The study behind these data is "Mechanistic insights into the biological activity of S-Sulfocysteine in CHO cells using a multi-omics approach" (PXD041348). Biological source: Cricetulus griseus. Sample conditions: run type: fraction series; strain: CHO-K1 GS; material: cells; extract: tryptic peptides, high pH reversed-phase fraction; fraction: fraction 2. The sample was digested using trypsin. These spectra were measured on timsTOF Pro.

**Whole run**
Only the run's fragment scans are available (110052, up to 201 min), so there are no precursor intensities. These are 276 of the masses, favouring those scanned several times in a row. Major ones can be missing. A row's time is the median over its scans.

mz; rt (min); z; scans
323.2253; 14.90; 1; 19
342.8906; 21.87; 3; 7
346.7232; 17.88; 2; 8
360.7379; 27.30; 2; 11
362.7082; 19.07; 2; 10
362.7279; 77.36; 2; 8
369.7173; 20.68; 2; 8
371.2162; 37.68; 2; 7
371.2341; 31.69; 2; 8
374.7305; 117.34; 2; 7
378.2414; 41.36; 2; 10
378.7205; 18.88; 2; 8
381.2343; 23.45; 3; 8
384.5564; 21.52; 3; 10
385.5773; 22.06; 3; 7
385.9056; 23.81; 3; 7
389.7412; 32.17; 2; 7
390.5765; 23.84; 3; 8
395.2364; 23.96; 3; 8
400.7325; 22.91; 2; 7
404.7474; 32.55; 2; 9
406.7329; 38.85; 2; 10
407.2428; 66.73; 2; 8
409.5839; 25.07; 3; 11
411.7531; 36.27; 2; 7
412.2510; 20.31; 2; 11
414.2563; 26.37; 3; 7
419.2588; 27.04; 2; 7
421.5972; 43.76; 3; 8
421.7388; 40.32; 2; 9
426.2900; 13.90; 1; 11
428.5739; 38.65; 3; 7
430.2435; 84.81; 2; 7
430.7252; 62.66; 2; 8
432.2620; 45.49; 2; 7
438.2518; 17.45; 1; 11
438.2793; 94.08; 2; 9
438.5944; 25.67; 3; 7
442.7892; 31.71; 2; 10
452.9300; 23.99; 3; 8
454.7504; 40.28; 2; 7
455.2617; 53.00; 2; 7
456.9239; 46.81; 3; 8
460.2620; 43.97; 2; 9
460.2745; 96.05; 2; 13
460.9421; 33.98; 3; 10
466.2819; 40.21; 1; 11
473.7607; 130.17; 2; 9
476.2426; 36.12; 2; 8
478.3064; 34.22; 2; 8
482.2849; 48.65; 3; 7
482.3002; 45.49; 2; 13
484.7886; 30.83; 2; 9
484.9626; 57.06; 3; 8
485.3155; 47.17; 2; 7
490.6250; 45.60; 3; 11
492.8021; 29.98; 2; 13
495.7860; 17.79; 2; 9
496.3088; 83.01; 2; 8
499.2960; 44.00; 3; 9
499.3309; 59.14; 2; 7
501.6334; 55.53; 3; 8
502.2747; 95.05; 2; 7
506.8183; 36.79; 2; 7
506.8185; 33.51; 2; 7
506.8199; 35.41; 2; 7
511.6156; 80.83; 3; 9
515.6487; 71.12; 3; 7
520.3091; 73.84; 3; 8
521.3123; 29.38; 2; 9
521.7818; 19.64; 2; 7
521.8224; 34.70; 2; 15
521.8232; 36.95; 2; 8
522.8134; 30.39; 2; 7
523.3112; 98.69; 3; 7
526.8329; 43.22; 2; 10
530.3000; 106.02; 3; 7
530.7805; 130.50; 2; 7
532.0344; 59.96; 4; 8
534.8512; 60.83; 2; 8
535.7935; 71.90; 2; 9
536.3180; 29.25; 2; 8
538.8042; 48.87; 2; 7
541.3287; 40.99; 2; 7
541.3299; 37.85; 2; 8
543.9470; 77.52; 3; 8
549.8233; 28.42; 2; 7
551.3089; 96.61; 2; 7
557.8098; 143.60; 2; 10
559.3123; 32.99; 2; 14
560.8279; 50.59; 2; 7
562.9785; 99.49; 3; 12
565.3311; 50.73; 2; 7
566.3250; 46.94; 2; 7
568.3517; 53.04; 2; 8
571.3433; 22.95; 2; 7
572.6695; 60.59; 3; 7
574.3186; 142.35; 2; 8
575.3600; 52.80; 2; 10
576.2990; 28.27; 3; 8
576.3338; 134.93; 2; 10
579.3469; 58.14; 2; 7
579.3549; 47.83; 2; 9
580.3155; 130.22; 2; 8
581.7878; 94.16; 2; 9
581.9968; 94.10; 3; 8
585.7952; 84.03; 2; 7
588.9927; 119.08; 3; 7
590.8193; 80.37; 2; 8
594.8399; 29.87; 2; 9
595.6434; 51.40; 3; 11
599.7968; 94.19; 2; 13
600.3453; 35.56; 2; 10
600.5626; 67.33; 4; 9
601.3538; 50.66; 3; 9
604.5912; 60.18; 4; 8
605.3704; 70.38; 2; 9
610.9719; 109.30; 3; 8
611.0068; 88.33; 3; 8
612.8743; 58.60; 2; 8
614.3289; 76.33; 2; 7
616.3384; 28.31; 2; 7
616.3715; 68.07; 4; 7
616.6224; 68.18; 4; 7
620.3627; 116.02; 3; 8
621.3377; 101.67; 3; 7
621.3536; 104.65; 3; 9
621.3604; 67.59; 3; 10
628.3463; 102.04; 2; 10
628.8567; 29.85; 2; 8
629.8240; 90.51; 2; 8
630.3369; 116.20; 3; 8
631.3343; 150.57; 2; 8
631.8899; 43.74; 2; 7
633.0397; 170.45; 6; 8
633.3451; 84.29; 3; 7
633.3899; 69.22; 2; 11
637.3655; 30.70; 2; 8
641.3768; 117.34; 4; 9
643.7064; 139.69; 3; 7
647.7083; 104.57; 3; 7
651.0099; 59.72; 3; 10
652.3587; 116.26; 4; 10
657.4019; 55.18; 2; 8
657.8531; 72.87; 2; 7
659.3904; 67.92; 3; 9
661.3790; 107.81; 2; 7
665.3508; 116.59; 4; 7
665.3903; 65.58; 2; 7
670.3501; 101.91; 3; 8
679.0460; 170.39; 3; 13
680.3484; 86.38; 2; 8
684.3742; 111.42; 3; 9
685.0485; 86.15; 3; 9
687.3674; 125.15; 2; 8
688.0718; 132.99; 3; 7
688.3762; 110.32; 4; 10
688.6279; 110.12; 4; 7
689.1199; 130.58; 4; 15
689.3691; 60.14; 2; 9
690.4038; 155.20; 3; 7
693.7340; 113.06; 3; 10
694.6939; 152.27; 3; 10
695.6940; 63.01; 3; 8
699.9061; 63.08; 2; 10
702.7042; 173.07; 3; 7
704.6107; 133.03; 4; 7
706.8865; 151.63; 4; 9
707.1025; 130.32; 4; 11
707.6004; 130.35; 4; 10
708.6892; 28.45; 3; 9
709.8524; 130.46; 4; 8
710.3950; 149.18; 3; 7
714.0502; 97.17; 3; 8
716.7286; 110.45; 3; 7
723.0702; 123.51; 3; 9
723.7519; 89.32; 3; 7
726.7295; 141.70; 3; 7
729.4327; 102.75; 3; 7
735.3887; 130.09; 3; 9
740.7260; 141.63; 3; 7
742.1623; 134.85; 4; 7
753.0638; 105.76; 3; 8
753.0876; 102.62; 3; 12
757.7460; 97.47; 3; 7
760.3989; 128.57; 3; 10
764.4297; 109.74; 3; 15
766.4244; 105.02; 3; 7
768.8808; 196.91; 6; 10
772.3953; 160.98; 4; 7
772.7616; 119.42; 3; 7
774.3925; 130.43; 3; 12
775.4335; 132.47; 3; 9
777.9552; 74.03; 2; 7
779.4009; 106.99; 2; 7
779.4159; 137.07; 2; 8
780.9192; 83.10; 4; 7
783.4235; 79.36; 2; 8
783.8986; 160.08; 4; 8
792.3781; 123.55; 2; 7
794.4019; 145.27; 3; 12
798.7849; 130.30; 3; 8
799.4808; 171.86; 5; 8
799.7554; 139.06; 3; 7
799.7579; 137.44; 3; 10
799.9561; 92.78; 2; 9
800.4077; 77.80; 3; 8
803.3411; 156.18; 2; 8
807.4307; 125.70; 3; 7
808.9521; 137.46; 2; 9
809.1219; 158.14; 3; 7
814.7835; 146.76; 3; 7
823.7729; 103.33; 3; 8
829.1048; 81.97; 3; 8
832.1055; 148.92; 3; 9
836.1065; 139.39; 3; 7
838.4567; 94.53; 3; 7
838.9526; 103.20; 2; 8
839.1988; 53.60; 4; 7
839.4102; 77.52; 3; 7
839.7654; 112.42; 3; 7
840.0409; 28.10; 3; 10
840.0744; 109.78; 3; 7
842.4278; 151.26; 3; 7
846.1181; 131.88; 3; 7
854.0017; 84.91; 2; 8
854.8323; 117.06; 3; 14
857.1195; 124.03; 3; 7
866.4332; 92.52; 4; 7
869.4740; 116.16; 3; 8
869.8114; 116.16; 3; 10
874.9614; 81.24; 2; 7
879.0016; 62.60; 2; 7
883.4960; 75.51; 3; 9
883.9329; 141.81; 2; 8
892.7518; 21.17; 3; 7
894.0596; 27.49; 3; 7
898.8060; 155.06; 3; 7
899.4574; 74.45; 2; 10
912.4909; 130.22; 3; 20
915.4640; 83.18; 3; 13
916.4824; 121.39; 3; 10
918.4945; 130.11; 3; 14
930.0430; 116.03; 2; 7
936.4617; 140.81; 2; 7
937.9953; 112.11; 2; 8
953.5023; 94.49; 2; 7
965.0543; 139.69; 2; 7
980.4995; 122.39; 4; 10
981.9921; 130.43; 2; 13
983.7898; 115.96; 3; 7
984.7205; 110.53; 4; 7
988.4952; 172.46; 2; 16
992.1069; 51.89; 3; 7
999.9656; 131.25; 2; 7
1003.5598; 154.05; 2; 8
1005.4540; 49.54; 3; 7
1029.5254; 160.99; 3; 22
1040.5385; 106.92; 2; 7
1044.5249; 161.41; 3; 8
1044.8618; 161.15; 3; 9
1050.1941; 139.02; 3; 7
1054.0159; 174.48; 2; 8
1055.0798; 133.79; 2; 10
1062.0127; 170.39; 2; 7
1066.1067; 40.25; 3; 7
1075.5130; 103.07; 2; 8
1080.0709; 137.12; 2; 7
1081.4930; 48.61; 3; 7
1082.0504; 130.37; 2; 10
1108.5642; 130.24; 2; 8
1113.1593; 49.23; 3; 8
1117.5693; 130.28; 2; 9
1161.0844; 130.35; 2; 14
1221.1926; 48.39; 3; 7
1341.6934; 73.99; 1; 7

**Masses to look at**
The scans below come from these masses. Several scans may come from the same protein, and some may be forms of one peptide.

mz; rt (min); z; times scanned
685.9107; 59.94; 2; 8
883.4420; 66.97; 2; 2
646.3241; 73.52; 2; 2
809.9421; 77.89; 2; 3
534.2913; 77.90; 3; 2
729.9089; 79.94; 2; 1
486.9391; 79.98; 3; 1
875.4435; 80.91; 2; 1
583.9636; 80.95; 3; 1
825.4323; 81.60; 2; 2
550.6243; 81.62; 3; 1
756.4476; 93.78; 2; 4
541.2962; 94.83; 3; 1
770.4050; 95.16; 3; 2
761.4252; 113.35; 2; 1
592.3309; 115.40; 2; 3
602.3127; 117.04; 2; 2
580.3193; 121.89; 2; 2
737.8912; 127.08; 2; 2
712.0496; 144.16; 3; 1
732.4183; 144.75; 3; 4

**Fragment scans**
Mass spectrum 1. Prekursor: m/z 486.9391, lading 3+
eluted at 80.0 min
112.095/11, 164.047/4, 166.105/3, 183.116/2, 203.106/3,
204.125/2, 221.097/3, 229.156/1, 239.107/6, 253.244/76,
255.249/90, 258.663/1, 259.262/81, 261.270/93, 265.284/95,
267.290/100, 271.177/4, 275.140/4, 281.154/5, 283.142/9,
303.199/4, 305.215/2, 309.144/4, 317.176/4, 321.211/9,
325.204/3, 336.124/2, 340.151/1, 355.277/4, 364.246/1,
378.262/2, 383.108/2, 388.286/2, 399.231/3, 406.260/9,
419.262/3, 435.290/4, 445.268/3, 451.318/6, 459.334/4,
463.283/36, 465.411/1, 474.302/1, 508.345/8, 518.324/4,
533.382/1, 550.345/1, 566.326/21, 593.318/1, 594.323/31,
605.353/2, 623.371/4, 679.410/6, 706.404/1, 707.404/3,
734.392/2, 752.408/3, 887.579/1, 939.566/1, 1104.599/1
Matched peaks:
- y(1) +K[TMTpro], 451.318
- y(2) +G, 508.345
- y(3) +D, 623.371
- y(4) +E, 752.408
- b(1) +[TMTpro]-T, 406.260
- b(2) +G, 463.283
- b(3) +M, 594.323
- b(4) +L, 707.404
- y(3)-H2O, 605.353
- y(4)-H2O, 734.392
- b(2)-H2O, 445.268
- a(1), 378.262
- a(2), 435.290
- a(3), 566.326
- a(4), 679.410
- whole tag, 305.215
ID: [TMTpro]-TGMLEDGK[TMTpro]
Probability: 0.99
Other possibilities: none found
Protein: peptidylprolyl isomerase (Fkbp1a, A0A3L7HEZ0)

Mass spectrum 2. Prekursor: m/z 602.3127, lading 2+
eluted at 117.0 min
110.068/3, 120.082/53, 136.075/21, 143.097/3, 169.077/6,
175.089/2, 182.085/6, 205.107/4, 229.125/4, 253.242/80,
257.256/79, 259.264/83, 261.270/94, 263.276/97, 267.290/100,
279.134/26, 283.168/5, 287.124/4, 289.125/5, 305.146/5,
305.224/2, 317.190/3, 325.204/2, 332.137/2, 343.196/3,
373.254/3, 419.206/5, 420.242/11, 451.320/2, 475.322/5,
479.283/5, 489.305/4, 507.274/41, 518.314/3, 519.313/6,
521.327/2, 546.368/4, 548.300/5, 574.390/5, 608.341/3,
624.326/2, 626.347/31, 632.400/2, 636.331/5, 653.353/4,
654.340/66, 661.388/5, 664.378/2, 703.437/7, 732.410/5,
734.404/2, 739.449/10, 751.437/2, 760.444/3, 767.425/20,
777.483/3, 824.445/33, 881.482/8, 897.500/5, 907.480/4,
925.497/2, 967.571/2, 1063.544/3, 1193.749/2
Matched peaks:
- y(2) +PY, 279.134
- b(1) +[TMTpro]-D, 420.242
- b(2) +S, 507.274
- b(3) +F, 654.340
- b(4) +I, 767.425
- b(5) +G, 824.445
- b(6) +T, 925.497
- b(3)-H2O, 636.331
- b(6)-H2O, 907.480
- a(2), 479.283
- a(3), 626.347
- a(6), 897.500
- F immonium, 120.082
- Y immonium, 136.075
ID: [TMTpro]-DSFIGTPY
Probability: 0.98
Other possibilities: none found
Protein: non-specific serine/threonine protein kinase (Slk, G3IGI9)

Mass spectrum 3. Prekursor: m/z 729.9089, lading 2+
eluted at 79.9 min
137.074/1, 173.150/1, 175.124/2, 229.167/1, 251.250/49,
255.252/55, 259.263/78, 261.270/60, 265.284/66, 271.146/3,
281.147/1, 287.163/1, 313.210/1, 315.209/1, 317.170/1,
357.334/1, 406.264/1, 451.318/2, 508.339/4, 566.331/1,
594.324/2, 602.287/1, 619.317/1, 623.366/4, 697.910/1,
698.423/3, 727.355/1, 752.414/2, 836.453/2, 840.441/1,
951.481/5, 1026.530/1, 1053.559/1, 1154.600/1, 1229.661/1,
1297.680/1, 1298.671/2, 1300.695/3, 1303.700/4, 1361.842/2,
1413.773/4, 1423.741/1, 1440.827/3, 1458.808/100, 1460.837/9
The same neutral mass as scan 1, in a different charge state and at about the same time. Shared peaks include scan 1's b(1), b(3), y(1), y(2), y(3) and y(4).
Matched peaks:
- y(1) +K[TMTpro], 451.318
- y(2) +G, 508.339
- y(3) +D, 623.366
- y(4) +E, 752.414
- y(7) +GML, 1053.559
- b(1) +[TMTpro]-T, 406.264
- b(3) +GM, 594.324
- b(5) +LE, 836.453
- b(6) +D, 951.481
- a(3), 566.331
- prec, 1458.808
ID: [TMTpro]-TGMLEDGK[TMTpro]
Probability: 0.85
Other possibilities: none found
Protein: peptidylprolyl isomerase (Fkbp1a, A0A3L7HEZ0)

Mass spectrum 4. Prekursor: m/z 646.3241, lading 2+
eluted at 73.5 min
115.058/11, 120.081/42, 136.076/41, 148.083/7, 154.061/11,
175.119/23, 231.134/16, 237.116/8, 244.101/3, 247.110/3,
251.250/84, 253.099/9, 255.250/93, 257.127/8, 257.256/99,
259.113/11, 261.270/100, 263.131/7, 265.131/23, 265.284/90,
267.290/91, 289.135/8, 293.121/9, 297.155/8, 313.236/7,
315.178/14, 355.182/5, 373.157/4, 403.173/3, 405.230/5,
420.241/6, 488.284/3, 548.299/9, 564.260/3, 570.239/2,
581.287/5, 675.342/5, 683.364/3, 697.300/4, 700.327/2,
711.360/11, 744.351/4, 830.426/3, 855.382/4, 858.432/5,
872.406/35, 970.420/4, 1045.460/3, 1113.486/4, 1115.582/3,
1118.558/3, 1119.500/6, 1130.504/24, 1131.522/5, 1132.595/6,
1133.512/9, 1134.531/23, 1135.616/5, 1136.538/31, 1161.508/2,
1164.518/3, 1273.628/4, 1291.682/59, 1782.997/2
Matched peaks:
- y(1) +R, 175.119
- y(4) +FMQ, 581.287
- y(5) +Y, 744.351
- y(6) +Q, 872.406
- b(1) +[TMTpro]-D, 420.241
- b(2) +Q, 548.299
- b(3) +Y, 711.360
- b(4) +F, 858.432
- y(4)-NH3, 564.260
- y(6)-NH3, 855.382
- a(3), 683.364
- F immonium, 120.081
- Y immonium, 136.076
ID: [TMTpro]-DQYFMQR
Probability: 0.95
Other possibilities: none found
Protein: non-specific serine/threonine protein kinase (Slk, G3IGI9)

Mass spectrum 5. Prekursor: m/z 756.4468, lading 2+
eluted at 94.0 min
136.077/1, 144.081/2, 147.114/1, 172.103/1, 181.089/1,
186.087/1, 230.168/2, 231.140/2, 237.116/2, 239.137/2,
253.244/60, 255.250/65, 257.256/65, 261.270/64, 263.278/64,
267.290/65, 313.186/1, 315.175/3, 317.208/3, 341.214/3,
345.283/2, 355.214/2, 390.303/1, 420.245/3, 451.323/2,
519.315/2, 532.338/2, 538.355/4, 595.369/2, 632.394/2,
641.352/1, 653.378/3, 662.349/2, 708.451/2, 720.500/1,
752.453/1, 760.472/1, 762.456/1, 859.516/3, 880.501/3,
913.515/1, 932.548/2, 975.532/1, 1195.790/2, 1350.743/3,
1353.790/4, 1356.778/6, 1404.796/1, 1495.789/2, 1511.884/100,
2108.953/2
Matched peaks:
- y(1) +K[TMTpro], 451.323
- y(2) +S, 538.355
- y(3) +D, 653.378
- y(4) +V, 752.453
- y(6) +GA, 880.501
- b(1) +[TMTpro]-D, 420.245
- b(2) +V, 519.315
- b(3) +I, 632.394
- b(6) +GAV, 859.516
ID: [TMTpro]-DVIGAVDSK[TMTpro]
Probability: 0.90
Other possibilities: none found
Protein: A-kinase anchor protein 13 (H671_3g9317, A0A061I9C6)

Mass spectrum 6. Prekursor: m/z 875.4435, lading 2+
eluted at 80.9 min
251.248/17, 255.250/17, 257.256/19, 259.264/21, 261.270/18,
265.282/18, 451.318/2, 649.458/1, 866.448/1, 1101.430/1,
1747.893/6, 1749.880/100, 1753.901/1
Matched peaks:
- y(1) +K[TMTpro], 451.318
- y(3) +VV, 649.458
- b(6), 1101.430
- prec-H2O 2+, 866.448
- prec, 1749.880
ID: [TMTpro]-EMTC[Carbamidomethyl]C[Carbamidomethyl]DVVK[TMTpro]
Probability: 0.90
Other possibilities: none found
Protein: Proteasome subunit alpha type (I79_020214, G3I9G7)

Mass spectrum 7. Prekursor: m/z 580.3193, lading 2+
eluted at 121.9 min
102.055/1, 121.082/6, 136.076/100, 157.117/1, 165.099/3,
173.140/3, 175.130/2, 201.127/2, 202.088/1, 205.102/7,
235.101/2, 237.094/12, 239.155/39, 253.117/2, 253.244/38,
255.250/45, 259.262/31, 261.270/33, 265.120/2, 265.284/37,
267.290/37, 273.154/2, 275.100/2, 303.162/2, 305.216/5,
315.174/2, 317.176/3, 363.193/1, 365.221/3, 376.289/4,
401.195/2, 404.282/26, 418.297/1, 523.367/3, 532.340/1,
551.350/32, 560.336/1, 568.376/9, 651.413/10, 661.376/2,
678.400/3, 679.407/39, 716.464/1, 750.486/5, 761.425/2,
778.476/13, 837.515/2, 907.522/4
Matched peaks:
- y(2) +YA, 253.117
- b(1) +[TMTpro]-V, 404.282
- b(2) +F, 551.350
- b(3) +Q, 679.407
- b(4) +V, 778.476
- b(5) +E, 907.522
- a(1), 376.289
- a(3), 651.413
- a(4), 750.486
- E immonium, 102.055
- Y immonium, 136.076
- whole tag, 305.216
ID: [TMTpro]-VFQVEYA
Probability: 0.90
Other possibilities: none found
Protein: Proteasome subunit alpha type (I79_020214, G3I9G7)

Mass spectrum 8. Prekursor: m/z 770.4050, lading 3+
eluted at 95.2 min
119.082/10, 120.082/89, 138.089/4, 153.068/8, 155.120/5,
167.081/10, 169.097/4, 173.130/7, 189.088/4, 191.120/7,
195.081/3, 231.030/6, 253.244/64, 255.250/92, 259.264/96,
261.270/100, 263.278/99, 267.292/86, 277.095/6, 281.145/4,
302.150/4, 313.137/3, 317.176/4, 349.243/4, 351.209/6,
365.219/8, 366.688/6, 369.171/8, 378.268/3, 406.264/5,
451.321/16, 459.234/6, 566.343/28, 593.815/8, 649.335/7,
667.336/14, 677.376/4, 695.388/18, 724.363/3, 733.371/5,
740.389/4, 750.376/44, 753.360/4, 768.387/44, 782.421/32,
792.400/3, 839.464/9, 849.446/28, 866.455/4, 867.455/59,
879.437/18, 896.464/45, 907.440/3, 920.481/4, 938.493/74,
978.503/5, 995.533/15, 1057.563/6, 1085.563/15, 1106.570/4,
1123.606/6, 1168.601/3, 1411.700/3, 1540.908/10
Matched peaks:
- y(1) +K[TMTpro], 451.321
- y(2) +D, 566.343
- y(3) +E, 695.388
- y(4) +S, 782.421
- y(5) +N, 896.464
- y(6) +V, 995.533
- b(1) +[TMTpro]-T, 406.264
- b(3) +C[Carbamidomethyl]T, 667.336
- b(4) +T, 768.387
- b(5) +V, 867.455
- b(6) +A, 938.493
- b(7) +F, 1085.563
- y(3)-H2O, 677.376
- y(5)-NH3, 879.437
- y(6)-NH3, 978.503
- y(7)-NH3, 1106.570
- b(3)-H2O, 649.335
- b(4)-H2O, 750.376
- b(5)-H2O, 849.446
- b(6)-H2O, 920.481
- b(8)-H2O, 1168.601
- a(1), 378.268
- a(4), 740.389
- a(5), 839.464
- a(7), 1057.563
- F immonium, 120.082
ID: [TMTpro]-TC[Carbamidomethyl]TTVAFTQVNSEDK[TMTpro]
Probability: 0.99
Other possibilities: none found
Protein: 60S ribosomal protein L7a (LOC100763972, A0A8C2LK85)

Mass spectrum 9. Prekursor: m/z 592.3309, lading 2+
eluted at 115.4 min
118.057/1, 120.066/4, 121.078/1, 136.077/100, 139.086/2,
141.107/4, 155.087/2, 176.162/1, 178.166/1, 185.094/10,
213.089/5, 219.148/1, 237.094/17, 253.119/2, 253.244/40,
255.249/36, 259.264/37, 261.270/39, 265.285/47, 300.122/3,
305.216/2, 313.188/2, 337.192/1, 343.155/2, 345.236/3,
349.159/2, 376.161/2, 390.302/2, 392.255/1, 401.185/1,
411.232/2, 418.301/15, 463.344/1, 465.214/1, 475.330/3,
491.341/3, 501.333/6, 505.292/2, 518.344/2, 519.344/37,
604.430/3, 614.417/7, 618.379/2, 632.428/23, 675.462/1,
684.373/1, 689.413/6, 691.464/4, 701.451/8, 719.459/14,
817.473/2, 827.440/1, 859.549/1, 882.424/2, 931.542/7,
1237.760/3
Matched peaks:
- y(2) +YA, 253.119
- b(1) +[TMTpro]-L, 418.301
- b(2) +T, 519.344
- b(3) +I, 632.428
- b(4) +S, 719.459
- b(6) +PD, 931.542
- b(2)-H2O, 501.333
- b(3)-H2O, 614.417
- b(4)-H2O, 701.451
- a(1), 390.302
- a(3), 604.430
- a(4), 691.464
- Y immonium, 136.077
- whole tag, 305.216
ID: [TMTpro]-LTISPDYA
Probability: 0.95
Other possibilities: none found
Protein: peptidylprolyl isomerase (Fkbp1a, A0A3L7HEZ0)

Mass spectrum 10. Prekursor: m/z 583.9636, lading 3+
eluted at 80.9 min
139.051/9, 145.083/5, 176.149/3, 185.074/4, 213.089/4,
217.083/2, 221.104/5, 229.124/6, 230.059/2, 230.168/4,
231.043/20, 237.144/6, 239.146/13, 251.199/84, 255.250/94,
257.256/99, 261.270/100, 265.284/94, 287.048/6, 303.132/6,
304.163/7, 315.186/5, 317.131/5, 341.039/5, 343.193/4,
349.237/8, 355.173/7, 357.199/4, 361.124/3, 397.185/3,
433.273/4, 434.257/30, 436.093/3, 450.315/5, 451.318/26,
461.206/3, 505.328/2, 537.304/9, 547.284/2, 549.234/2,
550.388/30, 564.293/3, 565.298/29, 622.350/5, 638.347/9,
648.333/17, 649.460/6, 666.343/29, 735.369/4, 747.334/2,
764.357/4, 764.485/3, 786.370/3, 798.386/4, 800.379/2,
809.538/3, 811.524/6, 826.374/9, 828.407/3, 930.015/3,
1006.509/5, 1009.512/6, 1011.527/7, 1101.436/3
Same neutral mass as scan 6, in a different charge state and at about the same time. Shared peaks include scan 6's b(6), y(1) and y(3).
Matched peaks:
- y(1) +K[TMTpro], 451.318
- y(2) +V, 550.388
- y(3) +V, 649.460
- y(4) +D, 764.485
- b(1) +[TMTpro]-E, 434.257
- b(2) +M, 565.298
- b(3) +T, 666.343
- b(4) +C[Carbamidomethyl], 826.374
- b(6) +C[Carbamidomethyl]D, 1101.436
- b(2)-H2O, 547.284
- b(3)-H2O, 648.333
- a(2), 537.304
- a(3), 638.347
- a(4), 798.386
- internal-C[Carbamidomethyl]C[Carbamidomethyl]D, 436.093
ID: [TMTpro]-EMTC[Carbamidomethyl]C[Carbamidomethyl]DVVK[TMTpro]
Probability: 0.99
Other possibilities: none found
Protein: Proteasome subunit alpha type (I79_020214, G3I9G7)

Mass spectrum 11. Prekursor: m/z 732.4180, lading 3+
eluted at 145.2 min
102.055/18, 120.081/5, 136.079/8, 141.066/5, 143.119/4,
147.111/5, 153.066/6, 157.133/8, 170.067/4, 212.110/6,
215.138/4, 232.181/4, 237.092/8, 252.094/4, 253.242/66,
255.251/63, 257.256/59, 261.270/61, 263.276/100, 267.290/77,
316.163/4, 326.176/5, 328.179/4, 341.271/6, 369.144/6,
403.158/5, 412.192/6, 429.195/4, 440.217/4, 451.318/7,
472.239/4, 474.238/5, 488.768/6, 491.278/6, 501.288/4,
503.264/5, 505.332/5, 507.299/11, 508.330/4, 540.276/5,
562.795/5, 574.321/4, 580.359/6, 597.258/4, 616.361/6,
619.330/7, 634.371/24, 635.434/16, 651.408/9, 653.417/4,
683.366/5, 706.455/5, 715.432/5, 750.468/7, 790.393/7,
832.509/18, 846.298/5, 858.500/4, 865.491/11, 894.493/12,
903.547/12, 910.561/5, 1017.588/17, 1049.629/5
Matched peaks:
- y(1) +K[TMTpro], 451.318
- y(2) +E, 580.359
- y(3) +A, 651.408
- y(4) +V, 750.468
- y(5) +D, 865.491
- y(7) +AL, 1049.629
- b(2) +[TMTpro]-IS, 505.332
- b(3) +E, 634.371
- b(5) +VV, 832.509
- b(6) +A, 903.547
- b(7) +N, 1017.588
- b(3)-H2O, 616.361
- b(4)-H2O, 715.432
- E immonium, 102.055
ID: [TMTpro]-ISEVVANEALDVAEK[TMTpro]
Probability: 0.99
Other possibilities: none found
Protein: non-specific serine/threonine protein kinase (Slk, G3IGI9)

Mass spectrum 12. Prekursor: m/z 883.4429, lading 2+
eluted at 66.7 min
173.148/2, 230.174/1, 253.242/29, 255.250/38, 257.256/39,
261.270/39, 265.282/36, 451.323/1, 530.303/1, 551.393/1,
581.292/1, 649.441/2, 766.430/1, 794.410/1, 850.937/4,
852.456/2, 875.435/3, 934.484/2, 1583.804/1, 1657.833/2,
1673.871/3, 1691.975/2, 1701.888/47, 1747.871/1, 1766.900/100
Matched peaks:
- y(1) +K[TMTpro], 451.323
- b(2) +[TMTpro]-EM[Oxidation], 581.292
ID: [TMTpro]-EM[Oxidation]TC[Carbamidomethyl]C[Carbamidomethyl]DVVK[TMTpro]
Probability: 0.90
Other possibilities: none found
Protein: Proteasome subunit alpha type (I79_020214, G3I9G7)

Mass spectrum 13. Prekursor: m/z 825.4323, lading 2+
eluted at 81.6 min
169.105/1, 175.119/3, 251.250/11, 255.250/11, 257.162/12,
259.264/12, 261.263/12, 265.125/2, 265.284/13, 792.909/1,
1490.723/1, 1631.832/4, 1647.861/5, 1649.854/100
Matched peaks:
- y(1) +R, 175.119
- y(2)-NH3, 257.162
- prec, 1649.854
ID: [TMTpro]-DLQLQC[Carbamidomethyl]EANVR
Probability: 0.60
Other possibilities: none found
Protein: non-specific serine/threonine protein kinase (Slk, G3IGI9), if the peptide is right

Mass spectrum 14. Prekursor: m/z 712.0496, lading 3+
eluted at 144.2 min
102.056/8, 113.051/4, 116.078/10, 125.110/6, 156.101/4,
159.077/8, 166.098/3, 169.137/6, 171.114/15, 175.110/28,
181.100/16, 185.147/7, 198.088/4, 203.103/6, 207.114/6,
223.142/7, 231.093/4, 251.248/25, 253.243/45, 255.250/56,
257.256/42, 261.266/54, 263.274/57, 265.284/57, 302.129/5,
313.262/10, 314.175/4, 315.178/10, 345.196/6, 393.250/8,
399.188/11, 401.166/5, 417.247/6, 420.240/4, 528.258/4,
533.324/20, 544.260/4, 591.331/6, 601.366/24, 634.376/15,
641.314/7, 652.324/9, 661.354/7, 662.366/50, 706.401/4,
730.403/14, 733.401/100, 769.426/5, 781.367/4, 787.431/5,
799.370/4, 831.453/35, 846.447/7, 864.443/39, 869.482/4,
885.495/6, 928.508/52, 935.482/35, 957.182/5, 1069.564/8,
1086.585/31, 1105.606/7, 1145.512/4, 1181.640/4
Matched peaks:
- y(3) +EIR, 417.247
- y(5) +AI, 601.366
- y(6) +E, 730.403
- y(7) +T, 831.453
- y(8) +P, 928.508
- y(10) +GT, 1086.585
- b(1) +[TMTpro]-D, 420.240
- b(2) +L, 533.324
- b(3) +E, 662.366
- b(4) +A, 733.401
- b(5) +M, 864.443
- b(6) +A, 935.482
- y(11)-H2O, 1181.640
- y(11)-H2O 2+, 591.331
- a(3), 634.376
- internal-GT, 159.077
- internal-LG, 171.114
- internal-PTEA, 399.188
- internal-PTEAIE, 641.314
- E immonium, 102.056
ID: [TMTpro]-DLEAMALGTPTEAIEIR
Probability: 0.99
Other possibilities: none found
Protein: Transforming acidic coiled-coil-containing protein 2 isoform X3 (LOC100754572, A0A9J7K4Q4)

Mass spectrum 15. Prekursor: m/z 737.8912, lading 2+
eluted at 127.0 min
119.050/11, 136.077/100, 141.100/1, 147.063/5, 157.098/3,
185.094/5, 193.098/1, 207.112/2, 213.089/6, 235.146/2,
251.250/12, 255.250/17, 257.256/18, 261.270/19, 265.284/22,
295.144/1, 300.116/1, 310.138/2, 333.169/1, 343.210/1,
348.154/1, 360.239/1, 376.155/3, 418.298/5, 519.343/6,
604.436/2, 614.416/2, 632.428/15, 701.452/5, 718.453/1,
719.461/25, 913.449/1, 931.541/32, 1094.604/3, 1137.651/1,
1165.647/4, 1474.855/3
Compared with scan 9, this peptide measures about 291.12 Da heavier. Recurring here: that scan's b(1), b(2), b(3), b(4) and b(6).
Matched peaks:
- y(3) +YGA, 310.138
- b(1) +[TMTpro]-L, 418.298
- b(2) +T, 519.343
- b(3) +I, 632.428
- b(4) +S, 719.461
- b(6) +PD, 931.541
- b(7) +Y, 1094.604
- b(8) +A, 1165.647
- b(3)-H2O, 614.416
- b(4)-H2O, 701.452
- a(3), 604.436
- a(8), 1137.651
- internal-SPD, 300.116
- Y immonium, 136.077
ID: [TMTpro]-LTISPDYAYGA
Probability: 0.99
Other possibilities: none found
Protein: peptidylprolyl isomerase (Fkbp1a, A0A3L7HEZ0)

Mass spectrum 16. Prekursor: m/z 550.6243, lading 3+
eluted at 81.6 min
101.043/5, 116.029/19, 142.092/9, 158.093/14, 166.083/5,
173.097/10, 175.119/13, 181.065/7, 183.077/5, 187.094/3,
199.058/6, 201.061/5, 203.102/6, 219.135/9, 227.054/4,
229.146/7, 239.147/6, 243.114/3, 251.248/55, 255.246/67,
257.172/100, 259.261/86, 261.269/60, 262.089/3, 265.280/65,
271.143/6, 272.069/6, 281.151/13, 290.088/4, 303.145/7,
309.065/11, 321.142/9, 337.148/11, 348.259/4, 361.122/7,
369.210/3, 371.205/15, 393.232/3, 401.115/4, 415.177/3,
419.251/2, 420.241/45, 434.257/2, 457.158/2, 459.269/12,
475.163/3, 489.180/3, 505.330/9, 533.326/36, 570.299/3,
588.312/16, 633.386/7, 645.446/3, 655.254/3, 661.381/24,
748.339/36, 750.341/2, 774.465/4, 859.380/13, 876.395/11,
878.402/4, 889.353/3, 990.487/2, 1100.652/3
Matched peaks:
- y(1) +R, 175.119
- y(4) +ANV, 459.269
- y(5) +E, 588.312
- y(6) +C[Carbamidomethyl], 748.339
- y(7) +Q, 876.395
- b(1) +[TMTpro]-D, 420.241
- b(2) +L, 533.326
- b(3) +Q, 661.381
- b(4) +L, 774.465
- y(1)-NH3, 158.093
- y(3)-NH3, 371.205
- y(5)-H2O, 570.299
- y(7)-NH3, 859.380
- a(2), 505.330
- a(3), 633.386
- internal-C[Carbamidomethyl]EAN, 475.163
ID: [TMTpro]-DLQLQC[Carbamidomethyl]EANVR
Probability: 0.99
Other possibilities: none found
Protein: non-specific serine/threonine protein kinase (Slk, G3IGI9)

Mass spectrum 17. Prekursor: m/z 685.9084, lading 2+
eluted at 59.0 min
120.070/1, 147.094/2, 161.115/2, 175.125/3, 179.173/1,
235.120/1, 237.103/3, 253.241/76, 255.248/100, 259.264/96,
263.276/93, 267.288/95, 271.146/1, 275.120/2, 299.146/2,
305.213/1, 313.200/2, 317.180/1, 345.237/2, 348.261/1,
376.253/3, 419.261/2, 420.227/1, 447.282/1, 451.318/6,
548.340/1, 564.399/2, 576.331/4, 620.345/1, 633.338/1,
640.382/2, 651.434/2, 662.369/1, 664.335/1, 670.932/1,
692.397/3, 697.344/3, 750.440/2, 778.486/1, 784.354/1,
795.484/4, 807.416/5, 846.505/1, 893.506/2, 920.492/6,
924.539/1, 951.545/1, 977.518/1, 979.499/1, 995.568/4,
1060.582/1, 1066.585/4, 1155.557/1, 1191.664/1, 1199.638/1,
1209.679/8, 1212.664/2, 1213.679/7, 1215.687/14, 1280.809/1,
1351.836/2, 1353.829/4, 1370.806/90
Matched peaks:
- y(1) +K[TMTpro], 451.318
- y(2) +I, 564.399
- y(3) +S, 651.434
- y(5) +GS, 795.484
- y(6) +E, 924.539
- y(7) +A, 995.568
- b(1) +[TMTpro]-A, 376.253
- b(2) +A, 447.282
- b(3) +E, 576.331
- b(6) +GSS, 807.416
- b(7) +I, 920.492
- a(1), 348.261
- a(3), 548.340
- prec, 1370.806
- whole tag, 305.213
ID: [TMTpro]-AAEGSSIK[TMTpro]
Probability: 0.90
Other possibilities: none found
Protein: non-specific serine/threonine protein kinase (Slk, G3IGI9)

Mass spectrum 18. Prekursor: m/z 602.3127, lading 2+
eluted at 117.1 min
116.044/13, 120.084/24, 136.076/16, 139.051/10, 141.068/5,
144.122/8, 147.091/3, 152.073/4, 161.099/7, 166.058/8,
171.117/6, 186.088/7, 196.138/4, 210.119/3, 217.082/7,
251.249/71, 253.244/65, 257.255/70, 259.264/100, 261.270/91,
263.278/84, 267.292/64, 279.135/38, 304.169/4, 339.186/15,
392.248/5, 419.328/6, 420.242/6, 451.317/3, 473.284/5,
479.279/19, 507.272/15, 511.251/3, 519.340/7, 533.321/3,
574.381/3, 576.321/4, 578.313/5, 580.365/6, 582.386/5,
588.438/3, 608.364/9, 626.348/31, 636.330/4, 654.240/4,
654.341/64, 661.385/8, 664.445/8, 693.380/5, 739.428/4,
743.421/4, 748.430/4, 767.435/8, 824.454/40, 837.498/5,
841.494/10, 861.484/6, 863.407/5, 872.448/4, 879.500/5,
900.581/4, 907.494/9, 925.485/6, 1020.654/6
Same precursor as scan 2 and at about the same time. The peaks in common include scan 2's b(1), b(2), b(3), b(4), b(5), b(6) and y(2).
Matched peaks:
- y(2) +PY, 279.135
- b(1) +[TMTpro]-D, 420.242
- b(2) +S, 507.272
- b(3) +F, 654.341
- b(4) +I, 767.435
- b(5) +G, 824.454
- b(6) +T, 925.485
- b(3)-H2O, 636.330
- b(6)-H2O, 907.494
- a(1), 392.248
- a(2), 479.279
- a(3), 626.348
- a(4), 739.428
- Y immonium, 136.076
ID: [TMTpro]-DSFIGTPY
Probability: 0.98
Other possibilities: none found
Protein: non-specific serine/threonine protein kinase (Slk, G3IGI9)

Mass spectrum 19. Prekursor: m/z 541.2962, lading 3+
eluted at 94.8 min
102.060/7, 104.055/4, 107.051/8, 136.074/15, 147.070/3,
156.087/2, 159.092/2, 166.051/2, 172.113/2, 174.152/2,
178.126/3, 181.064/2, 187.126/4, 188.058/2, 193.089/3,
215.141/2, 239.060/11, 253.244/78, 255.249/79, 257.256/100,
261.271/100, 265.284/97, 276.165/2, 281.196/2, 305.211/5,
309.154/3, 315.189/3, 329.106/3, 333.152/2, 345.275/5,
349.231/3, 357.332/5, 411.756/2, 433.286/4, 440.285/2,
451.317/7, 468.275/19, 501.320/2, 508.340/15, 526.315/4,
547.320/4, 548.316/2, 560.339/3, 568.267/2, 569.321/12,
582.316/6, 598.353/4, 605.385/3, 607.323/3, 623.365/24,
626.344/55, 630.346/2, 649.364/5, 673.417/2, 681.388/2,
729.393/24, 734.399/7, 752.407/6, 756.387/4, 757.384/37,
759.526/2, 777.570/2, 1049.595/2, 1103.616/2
Against scan 3, this peptide measures about 163.06 Da heavier. Shared peaks include scan 3's y(1), y(2), y(3) and y(4). Shifted by that mass: that scan's b(1) to 569.321 (b(2) here), b(3) to 757.384 (b(4) here).
Matched peaks:
- y(1) +K[TMTpro], 451.317
- y(2) +G, 508.340
- y(3) +D, 623.365
- y(4) +E, 752.407
- b(1) +[TMTpro]-Y, 468.275
- b(2) +T, 569.321
- b(3) +G, 626.344
- b(4) +M, 757.384
- y(4)-H2O, 734.399
- a(1), 440.285
- a(3), 598.353
- a(4), 729.393
- Y immonium, 136.074
- whole tag, 305.211
ID: [TMTpro]-YTGMLEDGK[TMTpro]
Probability: 0.99
Other possibilities: none found
Protein: peptidylprolyl isomerase (Fkbp1a, A0A3L7HEZ0)

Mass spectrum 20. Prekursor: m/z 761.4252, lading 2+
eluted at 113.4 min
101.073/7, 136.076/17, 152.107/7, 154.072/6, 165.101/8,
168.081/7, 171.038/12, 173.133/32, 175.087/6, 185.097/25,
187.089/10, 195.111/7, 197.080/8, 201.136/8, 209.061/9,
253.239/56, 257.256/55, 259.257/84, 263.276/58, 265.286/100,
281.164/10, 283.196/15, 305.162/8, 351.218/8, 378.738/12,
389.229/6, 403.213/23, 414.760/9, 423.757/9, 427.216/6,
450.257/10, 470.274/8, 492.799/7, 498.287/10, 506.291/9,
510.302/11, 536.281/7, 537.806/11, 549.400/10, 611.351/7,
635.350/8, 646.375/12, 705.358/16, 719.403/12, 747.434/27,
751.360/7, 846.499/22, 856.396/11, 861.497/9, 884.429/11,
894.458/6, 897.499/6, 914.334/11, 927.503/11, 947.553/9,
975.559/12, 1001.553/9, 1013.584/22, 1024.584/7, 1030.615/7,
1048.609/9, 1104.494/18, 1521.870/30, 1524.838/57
Matched peaks:
- b(4), 646.375
- b(5) +T, 747.434
- b(6) +V, 846.499
- b(7) +T, 947.553
- b(8) +T, 1048.609
ID: [TMTpro]-AGVNTVTTLVEN
Probability: 0.45
Other possibilities: none found
Protein: 60S ribosomal protein L7a (LOC100763972, A0A8C2LK85), if the peptide is right

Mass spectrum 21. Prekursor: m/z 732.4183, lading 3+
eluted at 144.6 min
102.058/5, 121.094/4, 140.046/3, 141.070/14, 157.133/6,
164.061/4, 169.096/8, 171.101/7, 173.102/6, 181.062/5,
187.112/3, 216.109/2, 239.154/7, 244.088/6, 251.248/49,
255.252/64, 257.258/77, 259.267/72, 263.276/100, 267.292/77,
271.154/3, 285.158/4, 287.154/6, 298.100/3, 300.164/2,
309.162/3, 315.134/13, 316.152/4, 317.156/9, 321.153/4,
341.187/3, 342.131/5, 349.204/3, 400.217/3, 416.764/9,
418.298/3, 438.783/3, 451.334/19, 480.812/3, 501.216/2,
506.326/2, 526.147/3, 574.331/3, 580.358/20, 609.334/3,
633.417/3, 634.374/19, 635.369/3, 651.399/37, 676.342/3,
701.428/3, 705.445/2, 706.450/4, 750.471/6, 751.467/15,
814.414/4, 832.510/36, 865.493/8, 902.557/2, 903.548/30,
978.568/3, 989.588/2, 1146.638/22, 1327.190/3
Same precursor as scan 11. Recurring here: that scan's b(3), b(5), b(6), y(2), y(3), y(4) and y(5).
Matched peaks:
- y(2) +EK[TMTpro], 580.358
- y(3) +A, 651.399
- y(4) +V, 750.471
- y(5) +D, 865.493
- y(6) +L, 978.568
- b(1) +[TMTpro]-I, 418.298
- b(3) +SE, 634.374
- b(5) +VV, 832.510
- b(6) +A, 903.548
- b(8) +NE, 1146.638
- internal-VAN, 285.158
- internal-SEV, 316.152
ID: [TMTpro]-ISEVVANEALDVAEK[TMTpro]
Probability: 0.99
Other possibilities: none found
Protein: non-specific serine/threonine protein kinase (Slk, G3IGI9)

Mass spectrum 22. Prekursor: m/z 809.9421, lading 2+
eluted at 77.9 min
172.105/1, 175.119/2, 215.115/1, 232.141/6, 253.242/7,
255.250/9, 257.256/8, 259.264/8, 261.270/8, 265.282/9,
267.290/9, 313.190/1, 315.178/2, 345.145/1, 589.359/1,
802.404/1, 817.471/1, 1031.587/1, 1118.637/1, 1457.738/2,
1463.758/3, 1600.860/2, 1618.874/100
Matched peaks:
- y(1) +R, 175.119
- y(2) +G, 232.141
- y(8), 802.404
- b(3) +[TMTpro]-GVQ, 589.359
- b(5) +VE, 817.471
- b(8) +TIS, 1118.637
- y(2)-NH3, 215.115
- prec, 1618.874
ID: [TMTpro]-GVQVETISPGDGR
Probability: 0.90
Other possibilities: none found
Protein: peptidylprolyl isomerase (Fkbp1a, A0A3L7HEZ0)

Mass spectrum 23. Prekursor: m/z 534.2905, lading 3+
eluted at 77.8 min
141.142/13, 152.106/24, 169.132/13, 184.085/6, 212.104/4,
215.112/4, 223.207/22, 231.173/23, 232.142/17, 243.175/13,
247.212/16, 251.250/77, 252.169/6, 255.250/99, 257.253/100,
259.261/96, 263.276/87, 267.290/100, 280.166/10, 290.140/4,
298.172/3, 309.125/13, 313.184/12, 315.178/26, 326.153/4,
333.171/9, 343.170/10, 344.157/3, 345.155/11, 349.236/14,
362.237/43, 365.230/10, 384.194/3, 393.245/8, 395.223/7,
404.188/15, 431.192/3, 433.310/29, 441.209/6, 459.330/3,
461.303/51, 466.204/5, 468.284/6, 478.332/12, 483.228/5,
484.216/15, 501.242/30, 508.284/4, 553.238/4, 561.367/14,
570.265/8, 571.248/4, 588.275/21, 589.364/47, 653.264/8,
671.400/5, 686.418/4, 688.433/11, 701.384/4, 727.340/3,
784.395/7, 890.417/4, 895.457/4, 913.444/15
Relative to scan 22, the neutral mass is about 18.02 Da lighter. The peaks in common include that scan's b(3) and y(2). Moved by the same mass: that scan's y(8) to 784.395.
Matched peaks:
- y(2) +GR, 232.142
- y(4) +GD, 404.188
- y(5) +P, 501.242
- y(6) +S, 588.275
- y(8) +T[Dehydrated]I, 784.395
- y(9) +E, 913.444
- b(1) +[TMTpro]-G, 362.237
- b(2) +V, 461.303
- b(3) +Q, 589.364
- b(4) +V, 688.433
- y(2)-NH3, 215.112
- y(5)-H2O, 483.228
- y(5)-NH3, 484.216
- y(6)-H2O, 570.265
- y(6)-NH3, 571.248
- b(4)-NH3, 671.400
- a(2), 433.310
- a(3), 561.367
ID: [TMTpro]-GVQVET[Dehydrated]ISPGDGR
Probability: 0.80
Other possibilities: [TMTpro]-GVQVE[Dehydrated]TISPGDGR (confidence 0.05)
Positional isomers that this scan does not fully resolve.
Protein: peptidylprolyl isomerase (Fkbp1a, A0A3L7HEZ0)

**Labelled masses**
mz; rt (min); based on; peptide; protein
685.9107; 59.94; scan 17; [TMTpro]-AAEGSSIK[TMTpro]; Slk
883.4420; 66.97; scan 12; [TMTpro]-EM[Oxidation]TC[Carbamidomethyl]C[Carbamidomethyl]DVVK[TMTpro]; Proteasome subunit alpha type (G3I9G7)
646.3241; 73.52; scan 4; [TMTpro]-DQYFMQR; Slk
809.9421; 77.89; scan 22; [TMTpro]-GVQVETISPGDGR; Fkbp1a
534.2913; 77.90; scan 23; [TMTpro]-GVQVET[Dehydrated]ISPGDGR (site uncertain); Fkbp1a
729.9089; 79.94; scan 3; [TMTpro]-TGMLEDGK[TMTpro]; Fkbp1a
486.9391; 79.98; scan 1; [TMTpro]-TGMLEDGK[TMTpro]; Fkbp1a
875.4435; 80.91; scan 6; [TMTpro]-EMTC[Carbamidomethyl]C[Carbamidomethyl]DVVK[TMTpro]; Proteasome subunit alpha type (G3I9G7)
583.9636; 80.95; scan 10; [TMTpro]-EMTC[Carbamidomethyl]C[Carbamidomethyl]DVVK[TMTpro]; Proteasome subunit alpha type (G3I9G7)
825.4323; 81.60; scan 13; [TMTpro]-DLQLQC[Carbamidomethyl]EANVR (uncertain); Slk, if the peptide is right
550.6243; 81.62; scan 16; [TMTpro]-DLQLQC[Carbamidomethyl]EANVR; Slk
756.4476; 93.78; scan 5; [TMTpro]-DVIGAVDSK[TMTpro]; A-kinase anchor protein 13 (A0A061I9C6)
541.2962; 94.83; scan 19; [TMTpro]-YTGMLEDGK[TMTpro]; Fkbp1a
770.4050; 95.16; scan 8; [TMTpro]-TC[Carbamidomethyl]TTVAFTQVNSEDK[TMTpro]; 60S ribosomal protein L7a (A0A8C2LK85)
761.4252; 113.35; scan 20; [TMTpro]-AGVNTVTTLVEN (only a guess); 60S ribosomal protein L7a (A0A8C2LK85), if the peptide is right
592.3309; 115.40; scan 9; [TMTpro]-LTISPDYA; Fkbp1a
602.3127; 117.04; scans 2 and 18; [TMTpro]-DSFIGTPY; Slk
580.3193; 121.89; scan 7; [TMTpro]-VFQVEYA; Proteasome subunit alpha type (G3I9G7)
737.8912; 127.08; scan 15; [TMTpro]-LTISPDYAYGA; Fkbp1a
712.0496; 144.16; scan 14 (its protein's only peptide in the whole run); [TMTpro]-DLEAMALGTPTEAIEIR; Transforming acidic coiled-coil-containing protein 2 isoform X3 (A0A9J7K4Q4) (rests on one peptide)
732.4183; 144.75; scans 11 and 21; [TMTpro]-ISEVVANEALDVAEK[TMTpro]; Slk

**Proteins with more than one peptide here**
- Scans 1, 3, 9, 15, 19, 22 and 23: 5 peptides of peptidylprolyl isomerase (Fkbp1a, A0A3L7HEZ0). These scans cover residues 2-14, 27-35 and 75-85 of its 108 residues.
- Scans 2, 4, 11, 16, 17, 18 and 21: 5 peptides of non-specific serine/threonine protein kinase (Slk, G3IGI9). These scans cover residues 188-195, 544-566, 1001-1007 and 1105-1115 of its 1207 residues. Scan 13 may belong here too.
- Scans 6, 7, 10 and 12: 2 peptides of Proteasome subunit alpha type (I79_020214, G3I9G7). These scans cover residues 84-90 and 198-206 of its 269 residues.